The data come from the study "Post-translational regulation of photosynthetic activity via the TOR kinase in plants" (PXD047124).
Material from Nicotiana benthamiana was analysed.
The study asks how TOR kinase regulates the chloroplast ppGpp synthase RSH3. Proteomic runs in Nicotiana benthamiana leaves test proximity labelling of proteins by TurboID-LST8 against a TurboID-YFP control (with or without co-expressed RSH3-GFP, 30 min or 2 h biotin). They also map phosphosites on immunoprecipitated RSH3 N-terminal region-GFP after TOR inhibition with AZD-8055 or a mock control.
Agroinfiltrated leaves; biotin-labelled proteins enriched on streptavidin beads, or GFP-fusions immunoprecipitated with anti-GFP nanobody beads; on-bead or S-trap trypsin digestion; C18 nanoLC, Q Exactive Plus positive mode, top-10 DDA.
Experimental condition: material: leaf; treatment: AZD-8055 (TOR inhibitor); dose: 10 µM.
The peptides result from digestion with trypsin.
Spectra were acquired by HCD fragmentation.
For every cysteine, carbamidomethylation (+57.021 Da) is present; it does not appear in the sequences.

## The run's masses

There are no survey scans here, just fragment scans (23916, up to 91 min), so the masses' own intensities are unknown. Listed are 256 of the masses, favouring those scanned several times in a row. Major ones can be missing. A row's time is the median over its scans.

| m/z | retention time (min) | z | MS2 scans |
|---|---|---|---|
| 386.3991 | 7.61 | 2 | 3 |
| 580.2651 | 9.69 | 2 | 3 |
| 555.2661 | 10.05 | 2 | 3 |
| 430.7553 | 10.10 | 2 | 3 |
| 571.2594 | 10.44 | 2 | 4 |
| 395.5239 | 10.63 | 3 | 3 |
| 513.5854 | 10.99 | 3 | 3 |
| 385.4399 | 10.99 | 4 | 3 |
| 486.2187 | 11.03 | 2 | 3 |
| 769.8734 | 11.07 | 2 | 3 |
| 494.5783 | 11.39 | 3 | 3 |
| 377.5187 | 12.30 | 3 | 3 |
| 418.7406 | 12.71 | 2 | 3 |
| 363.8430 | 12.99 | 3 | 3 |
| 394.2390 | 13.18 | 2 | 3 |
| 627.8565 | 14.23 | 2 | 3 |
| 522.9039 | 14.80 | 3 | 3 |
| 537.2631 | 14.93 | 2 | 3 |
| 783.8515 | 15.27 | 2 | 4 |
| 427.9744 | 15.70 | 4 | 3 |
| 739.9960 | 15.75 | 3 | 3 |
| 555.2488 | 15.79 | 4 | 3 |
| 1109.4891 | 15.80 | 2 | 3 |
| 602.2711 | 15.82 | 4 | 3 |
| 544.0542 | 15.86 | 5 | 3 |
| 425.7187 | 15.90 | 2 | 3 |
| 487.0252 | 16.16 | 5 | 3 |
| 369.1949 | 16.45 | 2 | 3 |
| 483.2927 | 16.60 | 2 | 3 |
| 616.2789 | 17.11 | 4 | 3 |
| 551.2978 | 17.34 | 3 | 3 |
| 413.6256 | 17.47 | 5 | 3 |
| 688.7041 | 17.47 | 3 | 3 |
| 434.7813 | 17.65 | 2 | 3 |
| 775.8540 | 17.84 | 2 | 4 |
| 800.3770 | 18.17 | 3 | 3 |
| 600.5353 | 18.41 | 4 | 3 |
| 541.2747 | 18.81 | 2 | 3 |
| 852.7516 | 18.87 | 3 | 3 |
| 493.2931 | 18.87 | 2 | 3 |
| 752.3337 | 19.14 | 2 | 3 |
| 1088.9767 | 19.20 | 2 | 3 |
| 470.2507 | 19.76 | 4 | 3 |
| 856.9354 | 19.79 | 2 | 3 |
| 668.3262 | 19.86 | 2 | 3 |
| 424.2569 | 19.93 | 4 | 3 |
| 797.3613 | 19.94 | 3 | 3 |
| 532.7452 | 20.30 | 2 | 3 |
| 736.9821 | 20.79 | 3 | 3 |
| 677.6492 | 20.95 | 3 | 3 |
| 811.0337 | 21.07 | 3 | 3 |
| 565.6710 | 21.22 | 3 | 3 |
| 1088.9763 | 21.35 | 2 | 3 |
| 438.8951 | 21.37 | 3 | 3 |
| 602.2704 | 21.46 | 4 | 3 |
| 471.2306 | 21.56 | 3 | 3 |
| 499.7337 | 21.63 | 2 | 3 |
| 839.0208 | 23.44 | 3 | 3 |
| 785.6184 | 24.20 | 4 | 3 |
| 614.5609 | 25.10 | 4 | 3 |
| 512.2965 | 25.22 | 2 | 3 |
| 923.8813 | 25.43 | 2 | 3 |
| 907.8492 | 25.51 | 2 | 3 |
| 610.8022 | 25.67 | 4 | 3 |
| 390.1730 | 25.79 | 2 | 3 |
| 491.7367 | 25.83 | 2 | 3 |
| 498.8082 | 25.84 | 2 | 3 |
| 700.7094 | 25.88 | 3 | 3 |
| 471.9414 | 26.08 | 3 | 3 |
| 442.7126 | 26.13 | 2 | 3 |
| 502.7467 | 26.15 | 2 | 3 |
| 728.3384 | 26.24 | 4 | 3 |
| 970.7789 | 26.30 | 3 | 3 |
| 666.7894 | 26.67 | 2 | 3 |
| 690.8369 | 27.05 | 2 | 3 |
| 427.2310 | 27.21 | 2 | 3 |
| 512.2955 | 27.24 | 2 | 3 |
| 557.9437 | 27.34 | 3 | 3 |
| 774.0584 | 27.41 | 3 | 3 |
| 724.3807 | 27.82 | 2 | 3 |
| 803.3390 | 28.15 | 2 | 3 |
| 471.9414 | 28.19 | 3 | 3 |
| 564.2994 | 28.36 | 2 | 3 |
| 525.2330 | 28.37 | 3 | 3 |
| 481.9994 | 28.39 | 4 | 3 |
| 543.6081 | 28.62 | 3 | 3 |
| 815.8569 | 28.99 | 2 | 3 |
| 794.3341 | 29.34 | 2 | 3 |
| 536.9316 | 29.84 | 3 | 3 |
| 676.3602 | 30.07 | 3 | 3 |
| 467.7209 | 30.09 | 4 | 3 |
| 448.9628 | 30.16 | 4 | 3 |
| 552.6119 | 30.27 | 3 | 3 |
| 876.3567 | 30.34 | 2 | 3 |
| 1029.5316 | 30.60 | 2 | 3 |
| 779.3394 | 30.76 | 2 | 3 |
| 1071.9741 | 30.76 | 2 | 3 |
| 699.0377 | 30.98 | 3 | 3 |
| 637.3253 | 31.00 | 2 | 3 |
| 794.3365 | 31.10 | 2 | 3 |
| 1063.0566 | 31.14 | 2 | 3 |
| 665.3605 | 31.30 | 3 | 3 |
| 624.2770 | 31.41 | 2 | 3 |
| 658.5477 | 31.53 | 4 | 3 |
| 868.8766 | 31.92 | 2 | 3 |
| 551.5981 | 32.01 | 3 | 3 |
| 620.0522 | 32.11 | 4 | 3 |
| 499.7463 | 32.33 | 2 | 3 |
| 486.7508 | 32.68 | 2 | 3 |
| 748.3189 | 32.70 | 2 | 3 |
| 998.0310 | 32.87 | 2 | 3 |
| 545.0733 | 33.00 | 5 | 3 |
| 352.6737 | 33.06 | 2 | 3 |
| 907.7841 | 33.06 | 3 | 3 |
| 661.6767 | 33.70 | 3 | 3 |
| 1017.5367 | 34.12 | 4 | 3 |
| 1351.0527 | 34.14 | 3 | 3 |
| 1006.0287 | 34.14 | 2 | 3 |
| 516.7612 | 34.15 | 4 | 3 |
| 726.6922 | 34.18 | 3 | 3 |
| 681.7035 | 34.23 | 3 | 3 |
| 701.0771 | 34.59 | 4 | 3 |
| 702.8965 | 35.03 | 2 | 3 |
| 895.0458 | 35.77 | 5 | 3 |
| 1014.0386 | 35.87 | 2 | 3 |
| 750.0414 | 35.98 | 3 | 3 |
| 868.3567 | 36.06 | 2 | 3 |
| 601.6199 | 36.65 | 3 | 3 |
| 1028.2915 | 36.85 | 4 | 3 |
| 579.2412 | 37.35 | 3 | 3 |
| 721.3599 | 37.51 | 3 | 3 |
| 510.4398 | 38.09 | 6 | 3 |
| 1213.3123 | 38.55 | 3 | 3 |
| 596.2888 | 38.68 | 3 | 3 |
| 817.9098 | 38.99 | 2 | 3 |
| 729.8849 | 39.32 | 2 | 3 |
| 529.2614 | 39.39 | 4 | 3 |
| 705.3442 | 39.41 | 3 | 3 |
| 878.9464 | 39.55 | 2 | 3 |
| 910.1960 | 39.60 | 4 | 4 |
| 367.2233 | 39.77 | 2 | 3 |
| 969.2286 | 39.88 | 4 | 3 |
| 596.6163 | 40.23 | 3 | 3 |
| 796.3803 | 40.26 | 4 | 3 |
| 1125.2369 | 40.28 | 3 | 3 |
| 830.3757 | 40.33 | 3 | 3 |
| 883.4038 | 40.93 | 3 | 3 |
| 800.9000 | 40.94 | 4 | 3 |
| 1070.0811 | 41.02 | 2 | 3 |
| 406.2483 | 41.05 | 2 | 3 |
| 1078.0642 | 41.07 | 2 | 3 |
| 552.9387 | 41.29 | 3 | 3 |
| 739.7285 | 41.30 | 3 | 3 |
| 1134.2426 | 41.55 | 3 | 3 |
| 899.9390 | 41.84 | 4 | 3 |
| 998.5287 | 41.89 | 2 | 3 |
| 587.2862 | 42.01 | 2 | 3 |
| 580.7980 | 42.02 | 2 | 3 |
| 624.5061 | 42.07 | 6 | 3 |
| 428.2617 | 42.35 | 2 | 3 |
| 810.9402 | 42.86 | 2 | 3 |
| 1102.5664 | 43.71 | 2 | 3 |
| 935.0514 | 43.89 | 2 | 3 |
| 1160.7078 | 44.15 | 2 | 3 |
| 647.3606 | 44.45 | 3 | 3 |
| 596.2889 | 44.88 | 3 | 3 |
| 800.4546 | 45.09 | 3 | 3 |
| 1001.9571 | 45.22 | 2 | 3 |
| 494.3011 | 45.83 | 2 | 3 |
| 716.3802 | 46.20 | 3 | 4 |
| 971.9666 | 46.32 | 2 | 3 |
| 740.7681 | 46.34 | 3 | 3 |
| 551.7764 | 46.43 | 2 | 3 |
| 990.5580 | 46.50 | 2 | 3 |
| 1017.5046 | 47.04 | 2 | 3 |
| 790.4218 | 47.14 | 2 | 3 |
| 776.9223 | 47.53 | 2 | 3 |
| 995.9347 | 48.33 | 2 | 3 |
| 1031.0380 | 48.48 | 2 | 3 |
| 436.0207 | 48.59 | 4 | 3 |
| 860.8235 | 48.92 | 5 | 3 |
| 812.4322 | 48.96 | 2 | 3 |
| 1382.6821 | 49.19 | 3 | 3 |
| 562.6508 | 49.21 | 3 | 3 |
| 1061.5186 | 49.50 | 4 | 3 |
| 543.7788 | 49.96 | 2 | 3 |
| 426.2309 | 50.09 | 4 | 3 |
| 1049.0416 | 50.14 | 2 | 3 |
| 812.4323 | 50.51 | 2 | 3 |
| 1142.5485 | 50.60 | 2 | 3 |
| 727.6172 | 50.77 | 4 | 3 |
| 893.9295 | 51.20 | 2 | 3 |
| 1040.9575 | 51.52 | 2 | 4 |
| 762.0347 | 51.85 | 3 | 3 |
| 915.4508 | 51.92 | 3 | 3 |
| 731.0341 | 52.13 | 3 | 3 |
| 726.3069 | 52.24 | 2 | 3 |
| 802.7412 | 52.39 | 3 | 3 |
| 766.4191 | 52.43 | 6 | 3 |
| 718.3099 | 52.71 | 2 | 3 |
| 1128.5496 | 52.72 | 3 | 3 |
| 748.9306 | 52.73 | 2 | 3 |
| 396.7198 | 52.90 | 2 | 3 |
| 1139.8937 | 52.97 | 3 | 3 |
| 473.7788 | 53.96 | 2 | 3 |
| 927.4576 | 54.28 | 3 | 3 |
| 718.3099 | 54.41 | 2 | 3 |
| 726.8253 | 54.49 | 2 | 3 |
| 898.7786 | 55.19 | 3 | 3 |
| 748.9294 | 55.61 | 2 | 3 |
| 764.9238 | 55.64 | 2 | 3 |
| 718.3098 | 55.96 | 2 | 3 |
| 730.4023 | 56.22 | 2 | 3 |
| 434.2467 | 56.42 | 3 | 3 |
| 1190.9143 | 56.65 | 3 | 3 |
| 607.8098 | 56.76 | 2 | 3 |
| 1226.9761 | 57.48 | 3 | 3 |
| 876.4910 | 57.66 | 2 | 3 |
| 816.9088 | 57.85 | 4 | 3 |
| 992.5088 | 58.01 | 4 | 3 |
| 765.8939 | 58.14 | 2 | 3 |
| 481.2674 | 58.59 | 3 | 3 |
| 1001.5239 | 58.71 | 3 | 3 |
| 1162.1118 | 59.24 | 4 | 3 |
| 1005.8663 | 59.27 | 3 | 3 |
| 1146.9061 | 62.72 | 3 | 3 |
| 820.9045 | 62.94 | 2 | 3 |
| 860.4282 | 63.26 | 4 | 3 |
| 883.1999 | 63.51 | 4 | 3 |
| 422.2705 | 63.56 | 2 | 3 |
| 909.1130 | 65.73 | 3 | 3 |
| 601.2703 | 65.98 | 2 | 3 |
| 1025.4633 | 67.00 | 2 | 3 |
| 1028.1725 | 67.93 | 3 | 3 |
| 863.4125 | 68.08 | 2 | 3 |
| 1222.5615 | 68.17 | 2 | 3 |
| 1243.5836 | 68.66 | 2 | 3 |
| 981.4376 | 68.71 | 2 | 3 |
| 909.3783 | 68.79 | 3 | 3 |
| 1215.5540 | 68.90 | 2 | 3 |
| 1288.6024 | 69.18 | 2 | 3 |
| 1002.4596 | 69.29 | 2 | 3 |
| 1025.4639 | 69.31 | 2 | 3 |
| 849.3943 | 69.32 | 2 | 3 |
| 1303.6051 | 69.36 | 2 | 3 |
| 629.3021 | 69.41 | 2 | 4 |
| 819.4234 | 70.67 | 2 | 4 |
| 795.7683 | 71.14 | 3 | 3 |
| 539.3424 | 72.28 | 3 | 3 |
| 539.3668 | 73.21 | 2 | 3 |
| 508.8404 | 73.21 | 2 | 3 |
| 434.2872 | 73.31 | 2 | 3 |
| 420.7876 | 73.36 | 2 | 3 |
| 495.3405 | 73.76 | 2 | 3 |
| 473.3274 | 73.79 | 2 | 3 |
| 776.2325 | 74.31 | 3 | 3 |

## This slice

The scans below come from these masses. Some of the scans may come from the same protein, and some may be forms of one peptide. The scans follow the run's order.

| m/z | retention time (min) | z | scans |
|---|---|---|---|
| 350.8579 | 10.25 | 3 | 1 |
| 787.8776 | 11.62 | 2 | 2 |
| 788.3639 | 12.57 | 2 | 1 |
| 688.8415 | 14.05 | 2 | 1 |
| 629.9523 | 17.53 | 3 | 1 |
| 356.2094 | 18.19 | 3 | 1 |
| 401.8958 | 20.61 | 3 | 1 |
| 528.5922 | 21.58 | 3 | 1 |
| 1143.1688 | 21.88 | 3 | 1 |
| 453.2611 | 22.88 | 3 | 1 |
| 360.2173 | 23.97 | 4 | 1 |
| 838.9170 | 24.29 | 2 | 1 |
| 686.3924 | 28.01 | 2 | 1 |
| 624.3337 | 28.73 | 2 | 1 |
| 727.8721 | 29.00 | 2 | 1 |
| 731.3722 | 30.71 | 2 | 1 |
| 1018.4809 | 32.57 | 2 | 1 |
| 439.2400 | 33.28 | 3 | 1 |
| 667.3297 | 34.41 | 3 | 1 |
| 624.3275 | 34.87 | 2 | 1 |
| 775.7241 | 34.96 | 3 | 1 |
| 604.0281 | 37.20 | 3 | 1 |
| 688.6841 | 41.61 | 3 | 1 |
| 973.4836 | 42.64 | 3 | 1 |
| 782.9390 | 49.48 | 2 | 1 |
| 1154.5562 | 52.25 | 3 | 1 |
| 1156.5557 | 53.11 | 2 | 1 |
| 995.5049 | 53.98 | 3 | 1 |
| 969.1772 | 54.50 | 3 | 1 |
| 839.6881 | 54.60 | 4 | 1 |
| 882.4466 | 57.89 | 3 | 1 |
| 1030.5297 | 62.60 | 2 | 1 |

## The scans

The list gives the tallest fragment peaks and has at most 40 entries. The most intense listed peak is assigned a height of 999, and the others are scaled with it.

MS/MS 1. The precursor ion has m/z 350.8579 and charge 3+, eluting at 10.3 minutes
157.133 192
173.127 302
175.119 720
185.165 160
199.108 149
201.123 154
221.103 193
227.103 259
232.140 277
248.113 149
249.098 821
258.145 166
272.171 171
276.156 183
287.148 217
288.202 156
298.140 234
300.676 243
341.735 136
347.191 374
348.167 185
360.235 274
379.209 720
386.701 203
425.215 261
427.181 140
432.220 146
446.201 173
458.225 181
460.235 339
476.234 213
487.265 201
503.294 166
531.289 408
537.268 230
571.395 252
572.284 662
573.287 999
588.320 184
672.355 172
Marked peaks:
- 276.16: y2
- 347.19: y3
- 476.23: y4
- 573.29: y5
- 287.15: y5(2+)
- 672.36: y6
- 379.21: b3
- 258.15: y2-H2O
- 458.23: y4-H2O
- 460.24: y8-H2O(2+)
- 298.14: internal-PEA
- 427.18: internal-PEAE
Proposed peptide: LQHVPEAEK
How sure: near certain, 99%
Source protein: G3BP-like protein isoform X1 (LOC107781059, A0A1S3YY96, Nicotiana tabacum)

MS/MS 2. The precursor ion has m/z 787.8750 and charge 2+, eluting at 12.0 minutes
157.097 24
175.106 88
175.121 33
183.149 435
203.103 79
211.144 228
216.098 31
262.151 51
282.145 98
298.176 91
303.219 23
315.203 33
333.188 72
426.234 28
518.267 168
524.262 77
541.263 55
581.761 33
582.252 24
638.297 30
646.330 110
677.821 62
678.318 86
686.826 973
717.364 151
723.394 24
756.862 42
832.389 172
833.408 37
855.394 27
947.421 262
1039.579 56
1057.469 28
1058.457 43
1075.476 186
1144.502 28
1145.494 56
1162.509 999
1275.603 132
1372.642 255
Marked peaks:
- 175.12: y1
- 262.15: y2
- 333.19: y3
- 518.27: y5
- 646.33: y6
- 717.36: y7
- 832.39: y8
- 947.42: y9
- 1075.48: y10
- 1162.51: y11
- 581.76: y11(2+)
- 1275.60: y12
- 638.30: y12(2+)
- 1372.64: y13
- 686.83: y13(2+)
- 203.10: b2
- 1057.47: b10
- 1058.46: y10-NH3
- 1144.50: y11-H2O
- 1145.49: y11-NH3
- 677.82: y13-H2O(2+)
- 678.32: y13-NH3(2+)
- 282.15: b3-H2O
- 175.11: a2
- 183.15: internal-PI-CO
- 211.14: internal-PI
- 216.10: internal-SQ
- 298.18: internal-PIS
- 426.23: internal-PISQ
- 541.26: internal-PISQD
Proposed peptide: TTPISQDDAQGQASR
How sure: near certain, 99%
Source protein: DNA-directed RNA polymerase subunit beta (LOC104216839, A0A1U7VTM5, Nicotiana sylvestris)

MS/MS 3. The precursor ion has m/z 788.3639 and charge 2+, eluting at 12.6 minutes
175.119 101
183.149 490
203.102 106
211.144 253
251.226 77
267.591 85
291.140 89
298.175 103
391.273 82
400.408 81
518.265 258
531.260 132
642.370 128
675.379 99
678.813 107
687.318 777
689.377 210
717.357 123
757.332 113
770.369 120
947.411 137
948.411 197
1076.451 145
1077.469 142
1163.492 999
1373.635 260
Against scan 2, the neutral mass is about 0.98 Da heavier. The peaks in common include scan 2's b2, y1, y5, y7 and y9. Moved by the same mass, divided by the ion's charge: that scan's y10 to 1076.45, y11 to 1163.49, y13 to 1373.64, y13(2+) to 687.32.
Marked peaks:
- 175.12: y1
- 518.27: y5
- 717.36: y7
- 947.41: y9
- 1076.45: y10
- 1163.49: y11
- 1373.64: y13
- 687.32: y13(2+)
- 203.10: b2
- 678.81: y13-NH3(2+)
- 183.15: internal-PI-CO
- 211.14: internal-PI
- 298.18: internal-PIS
Proposed peptide: TTPISQ(+0.98)DDAQGQASR
How sure: near certain, 98%
Source protein: DNA-directed RNA polymerase subunit beta (LOC104216839, A0A1U7VTM5, Nicotiana sylvestris)

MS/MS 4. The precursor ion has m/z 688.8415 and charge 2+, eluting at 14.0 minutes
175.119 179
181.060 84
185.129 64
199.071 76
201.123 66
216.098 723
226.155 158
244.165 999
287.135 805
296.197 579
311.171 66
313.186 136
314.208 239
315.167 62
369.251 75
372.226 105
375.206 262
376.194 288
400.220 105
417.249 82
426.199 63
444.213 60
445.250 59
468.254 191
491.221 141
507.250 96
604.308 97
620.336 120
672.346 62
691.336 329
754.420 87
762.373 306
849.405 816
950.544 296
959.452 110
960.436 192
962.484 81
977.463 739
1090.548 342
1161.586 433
Marked peaks:
- 175.12: y1
- 376.19: y4
- 491.22: y5
- 604.31: y6
- 691.34: y7
- 762.37: y8
- 849.41: y9
- 977.46: y10
- 1090.55: y11
- 1161.59: y12
- 216.10: b2
- 287.14: b3
- 400.22: b4
- 959.45: y10-H2O
- 960.44: y10-NH3
- 199.07: b2-NH3
- 372.23: a4
- 185.13: internal-AL
- 201.12: internal-SI
- 313.19: internal-QAL
Proposed peptide: SQALQSASIDGGSR
How sure: near certain, 99%
Source protein: Cell division cycle and apoptosis regulator protein 1 (LOC104220793, A0A1U7VYJ3, Nicotiana sylvestris)

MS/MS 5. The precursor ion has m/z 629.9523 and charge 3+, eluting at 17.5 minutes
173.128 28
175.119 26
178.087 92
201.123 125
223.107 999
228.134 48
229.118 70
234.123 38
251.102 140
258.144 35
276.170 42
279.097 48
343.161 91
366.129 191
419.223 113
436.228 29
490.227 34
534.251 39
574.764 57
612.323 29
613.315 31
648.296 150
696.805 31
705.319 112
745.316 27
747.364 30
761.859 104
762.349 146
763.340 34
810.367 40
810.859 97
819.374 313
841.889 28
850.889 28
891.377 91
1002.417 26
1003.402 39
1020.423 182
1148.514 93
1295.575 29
Marked peaks:
- 419.22: y4
- 534.25: y5
- 648.30: y6
- 891.38: y8
- 1020.42: y9
- 1148.51: y10
- 574.76: y10(2+)
- 1295.58: y11
- 705.32: y12(2+)
- 761.86: y13(2+)
- 819.37: y14(2+)
- 251.10: b2
- 366.13: b3
- 258.14: y2-NH3
- 745.32: y7-NH3
- 1002.42: y9-H2O
- 1003.40: y9-NH3
- 696.81: y12-NH3(2+)
- 810.37: y14-H2O(2+)
- 810.86: y14-NH3(2+)
- 490.23: b8-H2O(2+)
- 223.11: a2
- 201.12: internal-DL-CO
- 228.13: internal-LN
- 229.12: internal-DL
- 276.17: internal-FK
- 279.10: internal-YD
- 343.16: internal-DLN
Proposed peptide: SYDLNFKEENNDGSQK
How sure: near certain, 99%
Source protein: phosphopyruvate hydratase (LOC104215959, A0A1U7VQN7, Nicotiana sylvestris)

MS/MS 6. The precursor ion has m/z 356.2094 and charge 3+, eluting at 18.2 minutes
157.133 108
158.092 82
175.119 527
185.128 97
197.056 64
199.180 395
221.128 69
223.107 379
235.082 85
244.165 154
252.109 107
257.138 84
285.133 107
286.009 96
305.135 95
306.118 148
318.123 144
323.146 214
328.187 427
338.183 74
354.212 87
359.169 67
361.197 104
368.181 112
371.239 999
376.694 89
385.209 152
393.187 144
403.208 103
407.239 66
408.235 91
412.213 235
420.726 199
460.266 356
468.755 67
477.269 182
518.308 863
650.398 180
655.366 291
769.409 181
Marked peaks:
- 175.12: y1
- 371.24: y3
- 518.31: y4
- 655.37: y5
- 328.19: y5(2+)
- 769.41: y6
- 385.21: y6(2+)
- 420.73: y7(2+)
- 477.27: y8(2+)
- 158.09: y1-NH3
- 354.21: y3-NH3
- 376.69: y6-NH3(2+)
- 412.21: y7-NH3(2+)
- 468.76: y8-NH3(2+)
- 199.18: a2
- 157.13: internal-LA-CO
- 185.13: internal-LA
- 252.11: internal-NH
- 257.14: internal-HF-CO
- 285.13: internal-HF
- 323.15: internal-ANH
Proposed peptide: LLANHFPVR
How sure: near certain, 99%
Source protein: Protein argonaute 2 (LOC104231256, A0A1U7WV82, Nicotiana sylvestris)

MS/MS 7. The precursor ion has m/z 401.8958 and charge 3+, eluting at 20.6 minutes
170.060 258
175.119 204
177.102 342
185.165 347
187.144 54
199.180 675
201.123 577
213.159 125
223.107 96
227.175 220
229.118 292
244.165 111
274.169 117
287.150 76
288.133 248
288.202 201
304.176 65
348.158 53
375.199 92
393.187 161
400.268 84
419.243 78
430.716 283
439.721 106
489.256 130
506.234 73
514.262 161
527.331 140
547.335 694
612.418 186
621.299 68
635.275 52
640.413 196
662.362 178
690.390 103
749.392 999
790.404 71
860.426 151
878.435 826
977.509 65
Marked peaks:
- 244.17: y2
- 400.27: y3
- 547.34: y4
- 274.17: y4(2+)
- 662.36: y5
- 749.39: y6
- 375.20: y6(2+)
- 878.44: y7
- 439.72: y7(2+)
- 977.51: y8
- 489.26: y8(2+)
- 227.18: b2
- 860.43: y7-H2O
- 430.72: y7-H2O(2+)
- 199.18: a2
- 185.17: internal-LV-CO
- 201.12: internal-VE-CO
- 213.16: internal-LV
- 229.12: internal-VE
- 304.18: internal-FR
- 506.23: internal-SDFR
Proposed peptide: LLVESDFRPK
How sure: near certain, 99%
Source protein: xanthine dehydrogenase (LOC104224061, A0A1U7W5N1, Nicotiana sylvestris)

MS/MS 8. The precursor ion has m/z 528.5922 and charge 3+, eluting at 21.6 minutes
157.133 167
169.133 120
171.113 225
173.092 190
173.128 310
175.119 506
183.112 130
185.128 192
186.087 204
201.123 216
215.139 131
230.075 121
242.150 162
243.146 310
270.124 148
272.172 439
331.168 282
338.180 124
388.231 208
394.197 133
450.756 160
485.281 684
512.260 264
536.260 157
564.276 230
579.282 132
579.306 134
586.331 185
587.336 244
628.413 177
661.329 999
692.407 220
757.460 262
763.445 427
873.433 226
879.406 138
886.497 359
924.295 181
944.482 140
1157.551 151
Marked peaks:
- 175.12: y1
- 272.17: y2
- 564.28: y4
- 661.33: y5
- 331.17: y5(2+)
- 171.11: b2
- 512.26: b5
Proposed peptide: GLGHFPEGQPYEPR
How sure: very likely, 90%
Source protein: Zeaxanthin epoxidase, chloroplastic-like (LOC104217871, A0A1U7VX25, Nicotiana sylvestris)

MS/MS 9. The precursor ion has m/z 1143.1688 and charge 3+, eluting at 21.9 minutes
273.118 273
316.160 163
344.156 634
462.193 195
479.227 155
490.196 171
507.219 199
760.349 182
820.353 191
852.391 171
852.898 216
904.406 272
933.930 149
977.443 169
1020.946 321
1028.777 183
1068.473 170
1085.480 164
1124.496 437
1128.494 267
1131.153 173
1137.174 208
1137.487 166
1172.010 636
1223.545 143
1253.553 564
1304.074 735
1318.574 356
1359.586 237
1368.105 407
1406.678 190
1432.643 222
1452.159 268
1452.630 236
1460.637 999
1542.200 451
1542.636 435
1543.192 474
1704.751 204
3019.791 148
Marked peaks:
- 760.35: y8
- 904.41: y10
- 1124.50: y12
- 1318.57: y14
- 852.39: y18(2+)
- 933.93: y19(2+)
- 977.44: y20(2+)
- 1020.95: y21(2+)
- 1128.49: y23(2+)
- 1172.01: y24(2+)
- 1253.55: y25(2+)
- 1304.07: y26(2+)
- 1368.11: y27(2+)
- 1460.64: y29(2+)
- 1542.20: y30(2+)
- 273.12: b3
- 344.16: b4
- 507.22: b5
- 820.35: b8
- 1359.59: y27-NH3(2+)
- 490.20: b5-NH3
- 1542.64: b15-H2O
- 316.16: a4
- 479.23: a5
- 1137.17: precursor-NH3(3+)
- 852.90: y18(2+)+i
Proposed peptide: GTNAYGQQTYSSQSSYGQSLGHGYSGSSAGGPER with an M+1 precursor
How sure: very likely, 90%
Source protein: Cell division cycle and apoptosis regulator protein 1 (LOC104220793, A0A1U7VYJ3, Nicotiana sylvestris)

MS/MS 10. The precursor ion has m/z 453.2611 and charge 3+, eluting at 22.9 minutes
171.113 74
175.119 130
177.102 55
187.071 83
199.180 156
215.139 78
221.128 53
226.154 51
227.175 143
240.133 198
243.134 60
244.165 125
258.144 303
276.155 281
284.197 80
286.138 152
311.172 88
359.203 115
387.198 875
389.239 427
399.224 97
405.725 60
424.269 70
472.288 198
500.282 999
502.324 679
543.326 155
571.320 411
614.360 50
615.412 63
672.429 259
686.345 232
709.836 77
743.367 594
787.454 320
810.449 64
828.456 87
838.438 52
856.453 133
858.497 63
Marked peaks:
- 276.16: y2
- 389.24: y3
- 502.32: y4
- 615.41: y5
- 672.43: y6
- 787.45: y7
- 858.50: y8
- 387.20: b3
- 500.28: b4
- 571.32: b5
- 686.35: b6
- 743.37: b7
- 856.45: b8
- 258.14: y2-H2O
- 838.44: b8-H2O
- 359.20: a3
- 472.29: a4
- 543.33: a5
- 828.46: a8
- 171.11: internal-GI
- 187.07: internal-AD
- 199.18: internal-II-CO
- 215.14: internal-EL-CO
- 227.18: internal-II
- 243.13: internal-EL
- 284.20: internal-GII
- 286.14: internal-DGI
- 399.22: internal-DGII
Proposed peptide: RTELADGIILEK
How sure: near certain, 99%
Source protein: Delta-1-pyrroline-5-carboxylate synthase (LOC107797411, A0A1S4AGF4, Nicotiana tabacum)

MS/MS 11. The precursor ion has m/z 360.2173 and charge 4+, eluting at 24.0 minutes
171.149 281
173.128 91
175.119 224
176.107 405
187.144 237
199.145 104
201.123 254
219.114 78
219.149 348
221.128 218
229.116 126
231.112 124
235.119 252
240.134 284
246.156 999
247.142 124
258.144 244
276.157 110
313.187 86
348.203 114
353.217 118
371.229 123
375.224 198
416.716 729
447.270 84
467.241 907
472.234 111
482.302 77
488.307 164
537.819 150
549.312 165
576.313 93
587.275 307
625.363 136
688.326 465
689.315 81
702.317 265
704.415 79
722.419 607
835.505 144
Marked peaks:
- 276.16: y2
- 375.22: y3
- 488.31: y4
- 625.36: y5
- 313.19: y5(2+)
- 722.42: y6
- 835.51: y7
- 482.30: y8(2+)
- 247.14: b2
- 258.14: y2-H2O
- 704.42: y6-H2O
- 537.82: y9-H2O(2+)
- 219.15: a2
- 348.20: internal-LPH
- 353.22: internal-EKL-H2O
- 371.23: internal-EKL
- 447.27: internal-PHIV
- 576.31: internal-PHIVE
Proposed peptide: FVVEKLPHIVEK
How sure: near certain, 99%
Source protein: S-norcoclaurine synthase-like (LOC104218203, A0A1U7VX23, Nicotiana sylvestris)

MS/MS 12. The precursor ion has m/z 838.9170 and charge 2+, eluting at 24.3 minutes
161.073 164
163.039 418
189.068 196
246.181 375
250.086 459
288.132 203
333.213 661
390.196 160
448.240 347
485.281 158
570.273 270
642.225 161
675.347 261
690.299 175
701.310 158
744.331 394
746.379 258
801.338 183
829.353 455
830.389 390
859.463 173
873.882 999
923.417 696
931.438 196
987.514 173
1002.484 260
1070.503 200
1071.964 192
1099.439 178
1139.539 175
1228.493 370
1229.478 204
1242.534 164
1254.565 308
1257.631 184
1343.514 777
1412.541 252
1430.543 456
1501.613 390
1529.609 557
Marked peaks:
- 390.20: y3
- 690.30: y6
- 931.44: y8
- 1002.48: y9
- 1139.54: y10
- 570.27: y10(2+)
- 1254.57: y11
- 675.35: b6
- 746.38: b7
- 859.46: b8
- 987.51: b9
- 801.34: y7-NH3
- 830.39: precursor-NH3(2+)
Proposed peptide: (-17.03)-QVLVDHALQNGENEK
How sure: near certain, 99%
Source protein: Phenylalanine ammonia-lyase (PALA, P35513, Nicotiana tabacum)

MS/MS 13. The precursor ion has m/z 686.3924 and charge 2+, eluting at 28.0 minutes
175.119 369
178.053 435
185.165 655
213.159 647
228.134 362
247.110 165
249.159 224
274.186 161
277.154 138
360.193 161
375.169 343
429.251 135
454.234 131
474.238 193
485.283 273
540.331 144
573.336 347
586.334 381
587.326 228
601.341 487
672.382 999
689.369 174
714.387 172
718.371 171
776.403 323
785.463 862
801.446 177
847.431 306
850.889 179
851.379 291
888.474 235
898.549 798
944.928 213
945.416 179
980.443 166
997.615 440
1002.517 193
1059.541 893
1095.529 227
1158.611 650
Marked peaks:
- 175.12: y1
- 274.19: y2
- 573.34: y5
- 801.45: y7
- 888.47: y8
- 1002.52: y9
- 1059.54: y10
- 1158.61: y11
- 213.16: b2
- 185.17: a2
Proposed peptide: LVVGNSEVGIEVR with an M+1 precursor
How sure: very likely, 90%
Source protein: xanthine dehydrogenase (LOC104224061, A0A1U7W5N1, Nicotiana sylvestris)

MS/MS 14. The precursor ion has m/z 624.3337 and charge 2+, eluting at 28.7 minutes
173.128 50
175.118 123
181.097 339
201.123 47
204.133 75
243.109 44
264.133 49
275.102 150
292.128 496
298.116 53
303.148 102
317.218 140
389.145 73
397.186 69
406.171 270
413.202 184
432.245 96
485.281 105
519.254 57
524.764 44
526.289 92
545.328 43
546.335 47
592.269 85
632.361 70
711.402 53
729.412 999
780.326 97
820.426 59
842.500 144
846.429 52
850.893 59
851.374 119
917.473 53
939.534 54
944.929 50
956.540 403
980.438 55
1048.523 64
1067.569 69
Marked peaks:
- 204.13: y2
- 317.22: y3
- 432.25: y4
- 545.33: y5
- 632.36: y6
- 729.41: y7
- 842.50: y8
- 956.54: y9
- 292.13: b2
- 406.17: b3
- 519.25: b4
- 711.40: y7-H2O
- 1067.57: y10-NH3
- 275.10: b2-NH3
- 389.15: b3-NH3
- 264.13: a2
- 173.13: internal-SL-CO
- 201.12: internal-SL
- 243.11: internal-QN
- 413.20: internal-PSLD
- 526.29: internal-PSLDL
Proposed peptide: YQNLPSLDLGK
How sure: near certain, 99%
Source protein: Protein argonaute 2 (LOC104231256, A0A1U7WV82, Nicotiana sylvestris)

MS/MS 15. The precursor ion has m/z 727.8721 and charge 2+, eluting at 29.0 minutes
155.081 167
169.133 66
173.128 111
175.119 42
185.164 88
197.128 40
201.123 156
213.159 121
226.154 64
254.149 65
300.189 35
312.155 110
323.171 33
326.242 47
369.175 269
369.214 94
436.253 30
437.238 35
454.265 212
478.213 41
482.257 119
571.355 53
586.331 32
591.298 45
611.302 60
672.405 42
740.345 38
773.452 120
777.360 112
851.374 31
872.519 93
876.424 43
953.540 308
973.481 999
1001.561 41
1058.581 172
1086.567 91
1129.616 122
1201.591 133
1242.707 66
Marked peaks:
- 478.21: y4
- 591.30: y5
- 777.36: y7
- 876.42: y8
- 973.48: y9
- 1086.57: y10
- 1201.59: y11
- 155.08: b2
- 254.15: b3
- 369.18: b4
- 482.26: b5
- 226.15: a3
- 454.27: a5
- 169.13: internal-PV-CO
- 197.13: internal-PV
- 312.16: internal-PVD
- 611.30: internal-PVGELD
Proposed peptide: GPVDIPVGELDESK
How sure: near certain, 99%
Source protein: Uncharacterized protein LOC104232680 (LOC104232680, A0A1U7WWE5, Nicotiana sylvestris)

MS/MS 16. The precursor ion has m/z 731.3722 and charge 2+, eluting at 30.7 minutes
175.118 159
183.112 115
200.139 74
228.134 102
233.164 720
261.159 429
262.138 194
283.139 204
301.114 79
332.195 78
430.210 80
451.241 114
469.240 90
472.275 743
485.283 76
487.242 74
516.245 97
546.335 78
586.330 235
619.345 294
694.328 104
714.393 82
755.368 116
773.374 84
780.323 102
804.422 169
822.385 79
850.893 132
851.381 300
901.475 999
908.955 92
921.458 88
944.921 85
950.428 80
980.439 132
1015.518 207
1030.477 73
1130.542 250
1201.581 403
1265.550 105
Marked peaks:
- 262.14: y2
- 472.28: y4
- 619.35: y5
- 804.42: y7
- 901.48: y8
- 451.24: y8(2+)
- 1015.52: y9
- 1130.54: y10
- 1201.58: y11
- 261.16: b2
- 332.20: b3
- 233.16: a2
- 283.14: internal-PGQ
- 301.11: internal-ADN
- 430.21: internal-PGQF
Proposed peptide: LFADNPGQFPIDK
How sure: near certain, 99%
Source protein: Protein argonaute 2 (LOC104231256, A0A1U7WV82, Nicotiana sylvestris)

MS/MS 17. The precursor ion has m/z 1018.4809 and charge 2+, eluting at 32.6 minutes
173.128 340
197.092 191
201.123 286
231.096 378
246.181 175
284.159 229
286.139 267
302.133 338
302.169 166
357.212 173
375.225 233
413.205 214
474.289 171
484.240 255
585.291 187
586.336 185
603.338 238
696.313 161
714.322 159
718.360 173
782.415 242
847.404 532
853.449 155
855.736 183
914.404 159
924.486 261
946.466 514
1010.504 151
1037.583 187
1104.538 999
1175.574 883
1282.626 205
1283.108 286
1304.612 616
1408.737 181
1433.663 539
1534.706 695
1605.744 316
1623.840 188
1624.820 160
Marked peaks:
- 246.18: y2
- 375.23: y3
- 474.29: y4
- 603.34: y5
- 718.36: y6
- 847.40: y7
- 946.47: y8
- 1104.54: y10
- 1175.57: y11
- 1304.61: y12
- 1433.66: y13
- 1534.71: y14
- 1605.74: y15
- 201.12: b2
- 302.17: b3
- 357.21: y3-H2O
- 284.16: b3-H2O
- 413.21: b4-H2O
- 484.24: b5-H2O
- 585.29: b6-H2O
- 714.32: b7-H2O
- 914.40: b9-H2O
- 173.13: a2
- 231.10: internal-TE
- 302.13: internal-TEA
Proposed peptide: SITEATEEASAVEDEVEVK
How sure: near certain, 99%
Source protein: G3BP-like protein isoform X1 (LOC107781059, A0A1S3YY96, Nicotiana tabacum)

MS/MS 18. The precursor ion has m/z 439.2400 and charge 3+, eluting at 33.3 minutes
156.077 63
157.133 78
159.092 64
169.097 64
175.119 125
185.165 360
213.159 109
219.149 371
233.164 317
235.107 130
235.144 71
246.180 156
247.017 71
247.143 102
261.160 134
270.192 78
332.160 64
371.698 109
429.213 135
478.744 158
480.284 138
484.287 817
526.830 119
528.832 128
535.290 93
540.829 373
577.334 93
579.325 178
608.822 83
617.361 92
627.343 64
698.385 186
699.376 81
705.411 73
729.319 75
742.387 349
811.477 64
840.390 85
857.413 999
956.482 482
Marked peaks:
- 579.33: y4
- 742.39: y5
- 371.70: y5(2+)
- 857.41: y6
- 429.21: y6(2+)
- 956.48: y7
- 478.74: y7(2+)
- 535.29: y8(2+)
- 608.82: y9(2+)
- 247.14: b2
- 840.39: y6-NH3
- 219.15: a2
- 185.17: internal-LV-CO
- 213.16: internal-LV
- 233.16: internal-FL-CO
- 261.16: internal-FL
Proposed peptide: VFLVDYFREK
How sure: near certain, 99%
Source protein: Protein argonaute 2 (LOC104231256, A0A1U7WV82, Nicotiana sylvestris)

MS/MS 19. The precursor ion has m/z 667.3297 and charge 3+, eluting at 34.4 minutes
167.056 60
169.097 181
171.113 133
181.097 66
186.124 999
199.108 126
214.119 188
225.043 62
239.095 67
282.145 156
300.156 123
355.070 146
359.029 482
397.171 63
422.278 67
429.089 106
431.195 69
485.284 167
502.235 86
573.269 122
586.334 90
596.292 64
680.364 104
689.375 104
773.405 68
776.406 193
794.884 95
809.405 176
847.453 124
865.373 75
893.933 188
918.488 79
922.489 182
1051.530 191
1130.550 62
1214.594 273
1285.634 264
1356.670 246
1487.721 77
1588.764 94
Marked peaks:
- 422.28: y3
- 680.36: y5
- 809.41: y6
- 922.49: y7
- 1051.53: y8
- 1214.59: y9
- 1285.63: y10
- 1356.67: y11
- 1487.72: y12
- 1588.76: y13
- 794.88: y13(2+)
- 893.93: y15(2+)
- 596.29: y15(3+)
- 214.12: b2
- 186.12: a2
- 171.11: internal-PT-CO
- 181.10: internal-PT-H2O
- 199.11: internal-PT
- 282.15: internal-PTT-H2O
- 300.16: internal-PTT
- 431.20: internal-PTTM
- 502.24: internal-PTTMA
- 573.27: internal-PTTMAA
Proposed peptide: NVPTTMAAYEIEEEFKK
How sure: near certain, 99%
Source protein: G3BP-like protein isoform X1 (LOC107781059, A0A1S3YY96, Nicotiana tabacum)

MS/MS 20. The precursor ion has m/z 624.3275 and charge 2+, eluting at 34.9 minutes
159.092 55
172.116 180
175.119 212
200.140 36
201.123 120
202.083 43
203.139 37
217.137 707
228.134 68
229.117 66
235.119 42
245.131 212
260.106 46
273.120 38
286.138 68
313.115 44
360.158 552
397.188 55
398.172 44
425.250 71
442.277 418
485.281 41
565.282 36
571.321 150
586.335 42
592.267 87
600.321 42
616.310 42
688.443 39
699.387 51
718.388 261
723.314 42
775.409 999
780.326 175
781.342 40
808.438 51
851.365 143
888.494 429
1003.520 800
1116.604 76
Marked peaks:
- 175.12: y1
- 442.28: y4
- 571.32: y5
- 718.39: y6
- 775.41: y7
- 888.49: y8
- 1003.52: y9
- 1116.60: y10
- 245.13: b2
- 360.16: b3
- 425.25: y4-NH3
- 217.14: a2
- 201.12: internal-LD-CO
- 229.12: internal-LD
- 286.14: internal-DLG
Proposed peptide: MLDLGFEPAVR
How sure: near certain, 99%
Source protein: RNA helicase (LOC104216693, A0A1U7VT55, Nicotiana sylvestris)

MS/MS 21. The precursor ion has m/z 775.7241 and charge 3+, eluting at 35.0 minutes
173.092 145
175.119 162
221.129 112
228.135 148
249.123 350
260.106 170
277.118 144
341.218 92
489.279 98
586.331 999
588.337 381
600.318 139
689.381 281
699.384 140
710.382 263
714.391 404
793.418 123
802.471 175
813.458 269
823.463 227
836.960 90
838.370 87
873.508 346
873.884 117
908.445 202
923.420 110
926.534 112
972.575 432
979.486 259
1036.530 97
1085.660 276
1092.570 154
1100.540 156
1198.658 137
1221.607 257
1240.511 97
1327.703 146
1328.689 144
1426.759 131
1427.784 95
Marked peaks:
- 588.34: y5
- 689.38: y6
- 802.47: y7
- 873.51: y8
- 972.58: y9
- 1085.66: y10
- 836.96: y16(2+)
- 277.12: b2
- 1240.51: b11
- 249.12: a2
Proposed peptide: FEDNFDATSNVIVAITPTDKK
How sure: very likely, 90%
Source protein: Oxygen-evolving enhancer protein 2-2, chloroplastic (PSBP2, P18212, Nicotiana tabacum) (or a close relative)

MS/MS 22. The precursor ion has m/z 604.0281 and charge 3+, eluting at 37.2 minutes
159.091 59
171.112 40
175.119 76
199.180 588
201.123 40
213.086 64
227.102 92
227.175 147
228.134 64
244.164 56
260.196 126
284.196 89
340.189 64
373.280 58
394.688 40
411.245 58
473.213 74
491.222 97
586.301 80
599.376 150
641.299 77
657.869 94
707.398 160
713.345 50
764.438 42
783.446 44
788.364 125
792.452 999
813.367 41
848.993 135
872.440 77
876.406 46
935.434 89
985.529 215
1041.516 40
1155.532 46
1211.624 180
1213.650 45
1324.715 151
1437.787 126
Marked peaks:
- 260.20: y2
- 373.28: y3
- 599.38: y5
- 657.87: y11(2+)
- 707.40: y12(2+)
- 792.45: y14(2+)
- 848.99: y15(2+)
- 227.18: b2
- 284.20: b3
- 1437.79: b13
- 783.45: y14-H2O(2+)
- 199.18: a2
- 171.11: internal-IG
- 201.12: internal-VT
- 227.10: internal-PE
- 340.19: internal-EIP
Proposed peptide: LIGLVTSREEIPELLK
How sure: near certain, 99%
Source protein: Delta-1-pyrroline-5-carboxylate synthase (LOC107797411, A0A1S4AGF4, Nicotiana tabacum)

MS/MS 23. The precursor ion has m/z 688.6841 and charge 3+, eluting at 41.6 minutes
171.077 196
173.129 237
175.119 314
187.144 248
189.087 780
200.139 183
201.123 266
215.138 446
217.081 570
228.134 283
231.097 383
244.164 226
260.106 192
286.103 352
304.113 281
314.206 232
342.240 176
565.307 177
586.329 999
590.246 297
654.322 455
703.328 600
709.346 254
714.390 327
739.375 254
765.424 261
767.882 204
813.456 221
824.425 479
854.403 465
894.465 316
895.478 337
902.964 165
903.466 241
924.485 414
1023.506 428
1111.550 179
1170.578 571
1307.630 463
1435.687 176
Marked peaks:
- 175.12: y1
- 565.31: y4
- 765.42: y6
- 1023.51: y8
- 1307.63: y10
- 654.32: y10(2+)
- 1435.69: y11
- 767.88: y12(2+)
- 824.43: y13(2+)
- 924.49: y15(2+)
- 217.08: b2
- 304.11: b3
- 894.47: b8
- 1170.58: b10
- 709.35: y11-H2O(2+)
- 286.10: b3-H2O
- 189.09: a2
- 173.13: internal-SI-CO
- 200.14: internal-VQ-CO
- 201.12: internal-SI
- 228.13: internal-VQ
- 314.21: internal-SIL
Proposed peptide: SESILVQHFEESLNYIR
How sure: near certain, 99%
Source protein: Phosphoinositide phosphatase SAC9 isoform X1 (LOC107809253, A0AC58TMR0, Nicotiana tabacum)

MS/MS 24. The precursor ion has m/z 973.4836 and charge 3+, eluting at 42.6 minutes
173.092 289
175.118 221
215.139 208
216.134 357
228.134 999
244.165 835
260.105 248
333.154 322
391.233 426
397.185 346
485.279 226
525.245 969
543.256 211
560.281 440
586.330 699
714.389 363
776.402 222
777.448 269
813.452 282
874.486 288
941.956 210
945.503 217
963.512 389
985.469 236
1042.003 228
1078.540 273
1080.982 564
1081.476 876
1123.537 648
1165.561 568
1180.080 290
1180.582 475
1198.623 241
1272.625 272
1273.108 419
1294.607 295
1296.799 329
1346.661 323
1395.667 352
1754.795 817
Marked peaks:
- 244.17: y2
- 391.23: y3
- 777.45: y7
- 963.51: y9
- 1078.54: y10
- 1165.56: y11
- 1294.61: y12
- 1395.67: y13
- 1754.80: y16
- 941.96: y17(2+)
- 985.47: y18(2+)
- 1042.00: y19(2+)
- 1123.54: y20(2+)
- 1180.08: y21(2+)
- 1272.63: y23(2+)
- 228.13: b2
- 560.28: b5
- 945.50: y9-H2O
- 543.26: b5-NH3
- 173.09: internal-TA
- 215.14: internal-TL
- 216.13: internal-SK
- 333.15: internal-FGQ
- 1180.58: y21(2+)+i
Proposed peptide: INFGQIYLSKPMMTESDGETATLFPK
How sure: near certain, 99%
Source protein: DNA-directed RNA polymerase subunit beta (LOC104216839, A0A1U7VTM5, Nicotiana sylvestris)

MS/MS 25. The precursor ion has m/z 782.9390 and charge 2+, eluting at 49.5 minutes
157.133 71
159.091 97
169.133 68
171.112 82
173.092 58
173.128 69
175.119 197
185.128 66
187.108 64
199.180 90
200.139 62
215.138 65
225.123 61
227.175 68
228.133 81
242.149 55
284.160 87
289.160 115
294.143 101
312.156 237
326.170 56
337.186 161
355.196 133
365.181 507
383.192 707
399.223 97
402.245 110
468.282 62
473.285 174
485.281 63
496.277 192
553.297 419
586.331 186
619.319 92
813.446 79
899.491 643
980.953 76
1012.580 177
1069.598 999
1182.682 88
Marked peaks:
- 175.12: y1
- 289.16: y2
- 402.25: y3
- 473.29: y4
- 899.49: y8
- 1012.58: y9
- 1069.60: y10
- 1182.68: y11
- 225.12: b2
- 312.16: b3
- 383.19: b4
- 496.28: b5
- 553.30: b6
- 294.14: b3-H2O
- 365.18: b4-H2O
- 284.16: a3
- 355.20: a4
- 468.28: a5
- 157.13: internal-AL-CO
- 171.11: internal-LG
- 185.13: internal-AL
- 200.14: internal-IN-CO
- 215.14: internal-TL
- 228.13: internal-IN
- 242.15: internal-ALG
- 326.17: internal-LDP
- 399.22: internal-LGLD
Proposed peptide: (-17.03)-QLSALGLDPTLAINR
How sure: near certain, 99%
Source protein: Nucleolar GTP-binding protein 1 (LOC104248255, A0A1U7YU96, Nicotiana sylvestris)

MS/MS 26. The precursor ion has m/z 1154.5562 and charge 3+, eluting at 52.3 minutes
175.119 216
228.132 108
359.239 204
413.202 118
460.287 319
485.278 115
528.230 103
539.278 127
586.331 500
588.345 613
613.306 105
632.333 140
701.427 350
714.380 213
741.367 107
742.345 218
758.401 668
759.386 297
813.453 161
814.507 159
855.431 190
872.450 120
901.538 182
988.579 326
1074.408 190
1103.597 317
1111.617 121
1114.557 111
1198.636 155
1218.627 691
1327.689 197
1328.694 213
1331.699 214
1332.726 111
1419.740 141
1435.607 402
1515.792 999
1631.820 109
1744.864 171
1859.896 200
Marked peaks:
- 175.12: y1
- 359.24: y3
- 460.29: y4
- 588.35: y5
- 701.43: y6
- 814.51: y7
- 901.54: y8
- 988.58: y9
- 1103.60: y10
- 1218.63: y11
- 1331.70: y12
- 1515.79: y14
- 758.40: y14(2+)
- 1744.86: y17
- 1859.90: y18
- 872.45: b8
- 1114.56: b11
- 539.28: b5-H2O
- 741.37: b7-H2O
- 742.35: b7-NH3
- 855.43: b8-NH3
- 228.13: internal-IGG
- 413.20: internal-DPSL
- 528.23: internal-PSLDD
Proposed peptide: LENSLMAIGGQWDSVDGGDPSLDDSSLIQTALR with an M+1 precursor
How sure: near certain, 99%
Source protein: Cell division cycle and apoptosis regulator protein 1 (LOC104220793, A0A1U7VYJ3, Nicotiana sylvestris)

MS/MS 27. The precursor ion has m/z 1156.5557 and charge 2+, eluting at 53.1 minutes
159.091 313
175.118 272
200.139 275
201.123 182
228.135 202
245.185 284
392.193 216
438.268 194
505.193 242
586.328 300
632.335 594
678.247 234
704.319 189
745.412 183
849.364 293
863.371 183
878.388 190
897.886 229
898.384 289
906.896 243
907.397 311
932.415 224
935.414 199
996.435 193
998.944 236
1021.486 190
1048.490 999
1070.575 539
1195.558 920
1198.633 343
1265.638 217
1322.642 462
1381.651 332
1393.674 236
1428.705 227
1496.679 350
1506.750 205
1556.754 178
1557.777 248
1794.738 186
Marked peaks:
- 245.19: y2
- 200.14: b2
- 704.32: b6
- 878.39: b8
- 935.41: b9
- 1048.49: b10
- 1195.56: b11
- 1381.65: b12
- 1496.68: b13
- 863.37: b15(2+)
- 906.90: b16(2+)
- 998.94: b18(2+)
- 1794.74: b16-H2O
- 897.89: b16-H2O(2+)
- 898.38: b16-NH3(2+)
- 201.12: internal-SL
- 505.19: internal-PYED
- 159.09: immonium W
- 907.40: b16(2+)+i
Proposed peptide: KAPYEDSSGIFWDNDSLAALL
How sure: near certain, 99%
Source protein: a variant or close relative of Delta-1-pyrroline-5-carboxylate synthase (LOC107797411, A0A1S4AGF4, Nicotiana tabacum)

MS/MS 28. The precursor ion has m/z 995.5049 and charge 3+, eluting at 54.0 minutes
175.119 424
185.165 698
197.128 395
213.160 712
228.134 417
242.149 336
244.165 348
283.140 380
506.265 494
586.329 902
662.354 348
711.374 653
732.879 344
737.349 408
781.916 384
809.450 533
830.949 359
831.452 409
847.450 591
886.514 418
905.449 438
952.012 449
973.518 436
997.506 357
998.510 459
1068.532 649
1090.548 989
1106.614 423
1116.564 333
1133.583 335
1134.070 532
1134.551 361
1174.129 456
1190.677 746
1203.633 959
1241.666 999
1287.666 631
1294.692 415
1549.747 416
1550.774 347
Marked peaks:
- 506.27: y4
- 847.45: y7
- 1090.55: y9
- 1203.63: y10
- 213.16: b2
- 886.51: b8
- 1287.67: b12
- 1549.75: b14
- 1068.53: b19(2+)
- 185.17: a2
Proposed peptide: IVVFRDGVSEGQFDMVLNEELVDLMK with an M+2 precursor
How sure: very likely, 90%
Source protein: Protein argonaute 2 (LOC104231256, A0A1U7WV82, Nicotiana sylvestris)

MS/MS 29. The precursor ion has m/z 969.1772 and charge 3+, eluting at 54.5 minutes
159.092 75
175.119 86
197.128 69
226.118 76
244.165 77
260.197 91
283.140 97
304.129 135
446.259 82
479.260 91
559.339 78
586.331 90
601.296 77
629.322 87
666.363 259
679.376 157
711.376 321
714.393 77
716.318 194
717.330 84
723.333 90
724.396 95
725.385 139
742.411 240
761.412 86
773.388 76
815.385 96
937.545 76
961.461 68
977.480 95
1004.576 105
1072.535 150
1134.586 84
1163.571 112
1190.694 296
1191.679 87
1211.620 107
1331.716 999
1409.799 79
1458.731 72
Marked peaks:
- 260.20: y2
- 446.26: y4
- 559.34: y5
- 1004.58: y9
- 1331.72: y12
- 666.36: y12(2+)
- 629.32: b7
- 742.41: b8
- 1211.62: b13
- 283.14: b4-H2O
- 724.40: b8-H2O
- 725.39: b8-NH3
- 197.13: internal-VP
Proposed peptide: AGATTLNIPDTVGYTVPTEFGQLIADIK
How sure: very likely, 90%
Source protein: a variant or close relative of 2-isopropylmalate synthase (LOC104225991, A0A1U7WFY8, Nicotiana sylvestris)

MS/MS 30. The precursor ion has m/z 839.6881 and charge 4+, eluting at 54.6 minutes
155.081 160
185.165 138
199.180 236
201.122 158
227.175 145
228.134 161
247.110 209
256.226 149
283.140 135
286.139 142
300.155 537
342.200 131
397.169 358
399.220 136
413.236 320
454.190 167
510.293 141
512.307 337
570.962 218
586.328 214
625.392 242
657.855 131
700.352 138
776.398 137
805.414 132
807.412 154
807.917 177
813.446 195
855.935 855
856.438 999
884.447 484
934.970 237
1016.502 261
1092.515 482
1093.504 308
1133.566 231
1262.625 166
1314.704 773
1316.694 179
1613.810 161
Marked peaks:
- 510.29: y4
- 1314.70: y11
- 657.86: y11(2+)
- 1613.81: y14
- 807.41: y14(2+)
- 855.94: y15(2+)
- 570.96: y15(3+)
- 884.45: y16(2+)
- 934.97: y17(2+)
- 1016.50: y18(2+)
- 300.16: b3
- 413.24: b4
- 512.31: b5
- 625.39: b6
- 155.08: internal-GP
- 199.18: internal-LL-CO
- 201.12: internal-LS
- 227.18: internal-LL
- 286.14: internal-DGL
- 342.20: internal-DLL
- 397.17: internal-PPSD
- 807.92: y14(2+)+i
- 856.44: y15(2+)+i
Proposed peptide: ADLLVLLSDVDGLYTGPPSDPQSELIHTYVK
How sure: very likely, 90%
Source protein: Delta-1-pyrroline-5-carboxylate synthase (LOC107797411, A0A1S4AGF4, Nicotiana tabacum)

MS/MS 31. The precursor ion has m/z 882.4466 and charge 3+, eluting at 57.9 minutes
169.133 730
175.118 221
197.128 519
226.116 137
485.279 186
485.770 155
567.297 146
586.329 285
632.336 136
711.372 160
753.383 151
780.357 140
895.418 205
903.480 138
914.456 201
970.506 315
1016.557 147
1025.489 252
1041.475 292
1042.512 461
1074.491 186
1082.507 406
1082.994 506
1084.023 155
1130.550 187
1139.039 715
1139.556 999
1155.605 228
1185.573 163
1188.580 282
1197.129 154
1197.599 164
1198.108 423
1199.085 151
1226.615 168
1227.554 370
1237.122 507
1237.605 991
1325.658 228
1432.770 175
Marked peaks:
- 175.12: y1
- 780.36: y6
- 1041.48: y8
- 1227.55: y10
- 1082.51: y17(2+)
- 1139.04: y18(2+)
- 1188.58: y19(2+)
- 1237.12: y20(2+)
- 1130.55: y18-NH3(2+)
- 1226.62: b21-NH3(2+)
Proposed peptide: AVPVLDFLREYIGEFNENNFTR with an M+2 precursor
How sure: very likely, 90%
Source protein: Protein argonaute 2 (LOC104231256, A0A1U7WV82, Nicotiana sylvestris)

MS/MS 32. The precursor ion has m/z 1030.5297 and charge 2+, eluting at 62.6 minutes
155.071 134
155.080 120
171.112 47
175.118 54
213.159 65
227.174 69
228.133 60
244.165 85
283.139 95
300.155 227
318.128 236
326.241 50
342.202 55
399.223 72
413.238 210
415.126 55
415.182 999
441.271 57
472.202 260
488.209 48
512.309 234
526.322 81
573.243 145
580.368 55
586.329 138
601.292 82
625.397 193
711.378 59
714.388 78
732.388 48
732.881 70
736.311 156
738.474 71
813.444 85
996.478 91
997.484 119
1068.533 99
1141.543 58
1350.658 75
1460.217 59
Compared with scan 30, this peptide measures about 1295.68 Da lighter. Recurring here: scan 30's b3, b4, b5 and b6. Moved by the same mass: scan 30's y14 to 318.13 (y3 here).
Marked peaks:
- 318.13: y3
- 415.18: y4
- 472.20: y5
- 736.31: y7
- 300.16: b3
- 413.24: b4
- 512.31: b5
- 625.40: b6
- 738.47: b7
- 155.08: internal-GP
- 171.11: internal-GL
- 213.16: internal-LV
- 227.17: internal-LL
- 326.24: internal-LLV
- 342.20: internal-DLL
- 441.27: internal-DLLV
Proposed peptide: ADLLVLLSDVDGLYTGPPSD
How sure: near certain, 99%
Source protein: Delta-1-pyrroline-5-carboxylate synthase (LOC107797411, A0A1S4AGF4, Nicotiana tabacum)

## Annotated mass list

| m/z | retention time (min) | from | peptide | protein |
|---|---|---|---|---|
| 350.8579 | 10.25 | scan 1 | LQHVPEAEK | G3BP-like protein isoform X1 (A0A1S3YY96) |
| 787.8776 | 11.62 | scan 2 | TTPISQDDAQGQASR | DNA-directed RNA polymerase subunit beta (A0A1U7VTM5) |
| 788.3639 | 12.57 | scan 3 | TTPISQ(+0.98)DDAQGQASR | DNA-directed RNA polymerase subunit beta (A0A1U7VTM5) |
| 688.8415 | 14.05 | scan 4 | SQALQSASIDGGSR | Cell division cycle and apoptosis regulator protein 1 (A0A1U7VYJ3) |
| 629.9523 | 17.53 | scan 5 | SYDLNFKEENNDGSQK | phosphopyruvate hydratase (A0A1U7VQN7) |
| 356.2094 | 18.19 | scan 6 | LLANHFPVR | Protein argonaute 2 (A0A1U7WV82) |
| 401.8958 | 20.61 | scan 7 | LLVESDFRPK | xanthine dehydrogenase (A0A1U7W5N1) |
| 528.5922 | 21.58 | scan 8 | GLGHFPEGQPYEPR | Zeaxanthin epoxidase, chloroplastic-like (A0A1U7VX25) |
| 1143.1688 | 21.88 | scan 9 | GTNAYGQQTYSSQSSYGQSLGHGYSGSSAGGPER with an M+1 precursor | Cell division cycle and apoptosis regulator protein 1 (A0A1U7VYJ3) |
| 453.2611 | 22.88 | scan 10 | RTELADGIILEK | Delta-1-pyrroline-5-carboxylate synthase (A0A1S4AGF4) |
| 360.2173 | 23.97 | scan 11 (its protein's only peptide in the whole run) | FVVEKLPHIVEK | S-norcoclaurine synthase-like (A0A1U7VX23) (rests on one peptide) |
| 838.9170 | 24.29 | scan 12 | (-17.03)-QVLVDHALQNGENEK | PALA |
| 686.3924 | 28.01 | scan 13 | LVVGNSEVGIEVR with an M+1 precursor | xanthine dehydrogenase (A0A1U7W5N1) |
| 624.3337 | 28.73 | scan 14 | YQNLPSLDLGK | Protein argonaute 2 (A0A1U7WV82) |
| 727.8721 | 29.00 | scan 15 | GPVDIPVGELDESK | Uncharacterized protein LOC104232680 (A0A1U7WWE5) |
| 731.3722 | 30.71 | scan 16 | LFADNPGQFPIDK | Protein argonaute 2 (A0A1U7WV82) |
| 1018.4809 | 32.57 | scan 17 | SITEATEEASAVEDEVEVK | G3BP-like protein isoform X1 (A0A1S3YY96) |
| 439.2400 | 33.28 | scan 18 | VFLVDYFREK | Protein argonaute 2 (A0A1U7WV82) |
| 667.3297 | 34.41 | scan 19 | NVPTTMAAYEIEEEFKK | G3BP-like protein isoform X1 (A0A1S3YY96) |
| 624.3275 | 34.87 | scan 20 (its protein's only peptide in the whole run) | MLDLGFEPAVR | RNA helicase (A0A1U7VT55) (rests on one peptide) |
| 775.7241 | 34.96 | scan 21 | FEDNFDATSNVIVAITPTDKK | PSBP2 (or a close relative) |
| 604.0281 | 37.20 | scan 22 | LIGLVTSREEIPELLK | Delta-1-pyrroline-5-carboxylate synthase (A0A1S4AGF4) |
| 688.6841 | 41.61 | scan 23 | SESILVQHFEESLNYIR | Phosphoinositide phosphatase SAC9 isoform X1 (A0AC58TMR0) |
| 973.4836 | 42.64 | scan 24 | INFGQIYLSKPMMTESDGETATLFPK | DNA-directed RNA polymerase subunit beta (A0A1U7VTM5) |
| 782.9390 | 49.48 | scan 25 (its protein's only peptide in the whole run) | (-17.03)-QLSALGLDPTLAINR | Nucleolar GTP-binding protein 1 (A0A1U7YU96) (rests on one peptide) |
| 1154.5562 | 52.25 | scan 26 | LENSLMAIGGQWDSVDGGDPSLDDSSLIQTALR with an M+1 precursor | Cell division cycle and apoptosis regulator protein 1 (A0A1U7VYJ3) |
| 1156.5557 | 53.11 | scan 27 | KAPYEDSSGIFWDNDSLAALL | a variant or close relative of Delta-1-pyrroline-5-carboxylate synthase (A0A1S4AGF4) |
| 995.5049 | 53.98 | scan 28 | IVVFRDGVSEGQFDMVLNEELVDLMK with an M+2 precursor | Protein argonaute 2 (A0A1U7WV82) |
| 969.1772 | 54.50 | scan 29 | AGATTLNIPDTVGYTVPTEFGQLIADIK | a variant or close relative of 2-isopropylmalate synthase (A0A1U7WFY8) |
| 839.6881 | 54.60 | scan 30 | ADLLVLLSDVDGLYTGPPSDPQSELIHTYVK | Delta-1-pyrroline-5-carboxylate synthase (A0A1S4AGF4) |
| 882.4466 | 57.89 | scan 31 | AVPVLDFLREYIGEFNENNFTR with an M+2 precursor | Protein argonaute 2 (A0A1U7WV82) |
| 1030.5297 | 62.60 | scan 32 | ADLLVLLSDVDGLYTGPPSD | Delta-1-pyrroline-5-carboxylate synthase (A0A1S4AGF4) |

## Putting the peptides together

- Scans 1, 17 and 19: 3 peptides of G3BP-like protein isoform X1 (LOC107781059, A0A1S3YY96, Nicotiana tabacum). These scans cover residues 197-205, 298-316 and 322-338 of its 470 residues.
- Scans 2, 3 and 24: 2 peptides of DNA-directed RNA polymerase subunit beta (LOC104216839, A0A1U7VTM5, Nicotiana sylvestris). These scans cover residues 87-112 and 877-891 of its 1191 residues.
- Scans 4, 9 and 26: 3 peptides of Cell division cycle and apoptosis regulator protein 1 (LOC104220793, A0A1U7VYJ3, Nicotiana sylvestris). These scans cover residues 6-39, 222-235 and 616-648 of its 1390 residues.
- Scans 6, 14, 16, 18, 28 and 31: 6 peptides of Protein argonaute 2 (LOC104231256, A0A1U7WV82, Nicotiana sylvestris). These scans cover residues 264-272, 313-325, 459-480, 533-542, 549-559 and 903-928 of its 1094 residues.
- Scans 7 and 13: 2 peptides of xanthine dehydrogenase (LOC104224061, A0A1U7W5N1, Nicotiana sylvestris). These scans cover residues 293-305 and 1357-1366 of its 1369 residues.
- Scans 10, 22, 27, 30 and 32: 5 peptides of Delta-1-pyrroline-5-carboxylate synthase (LOC107797411, A0A1S4AGF4, Nicotiana tabacum) or of its close relatives.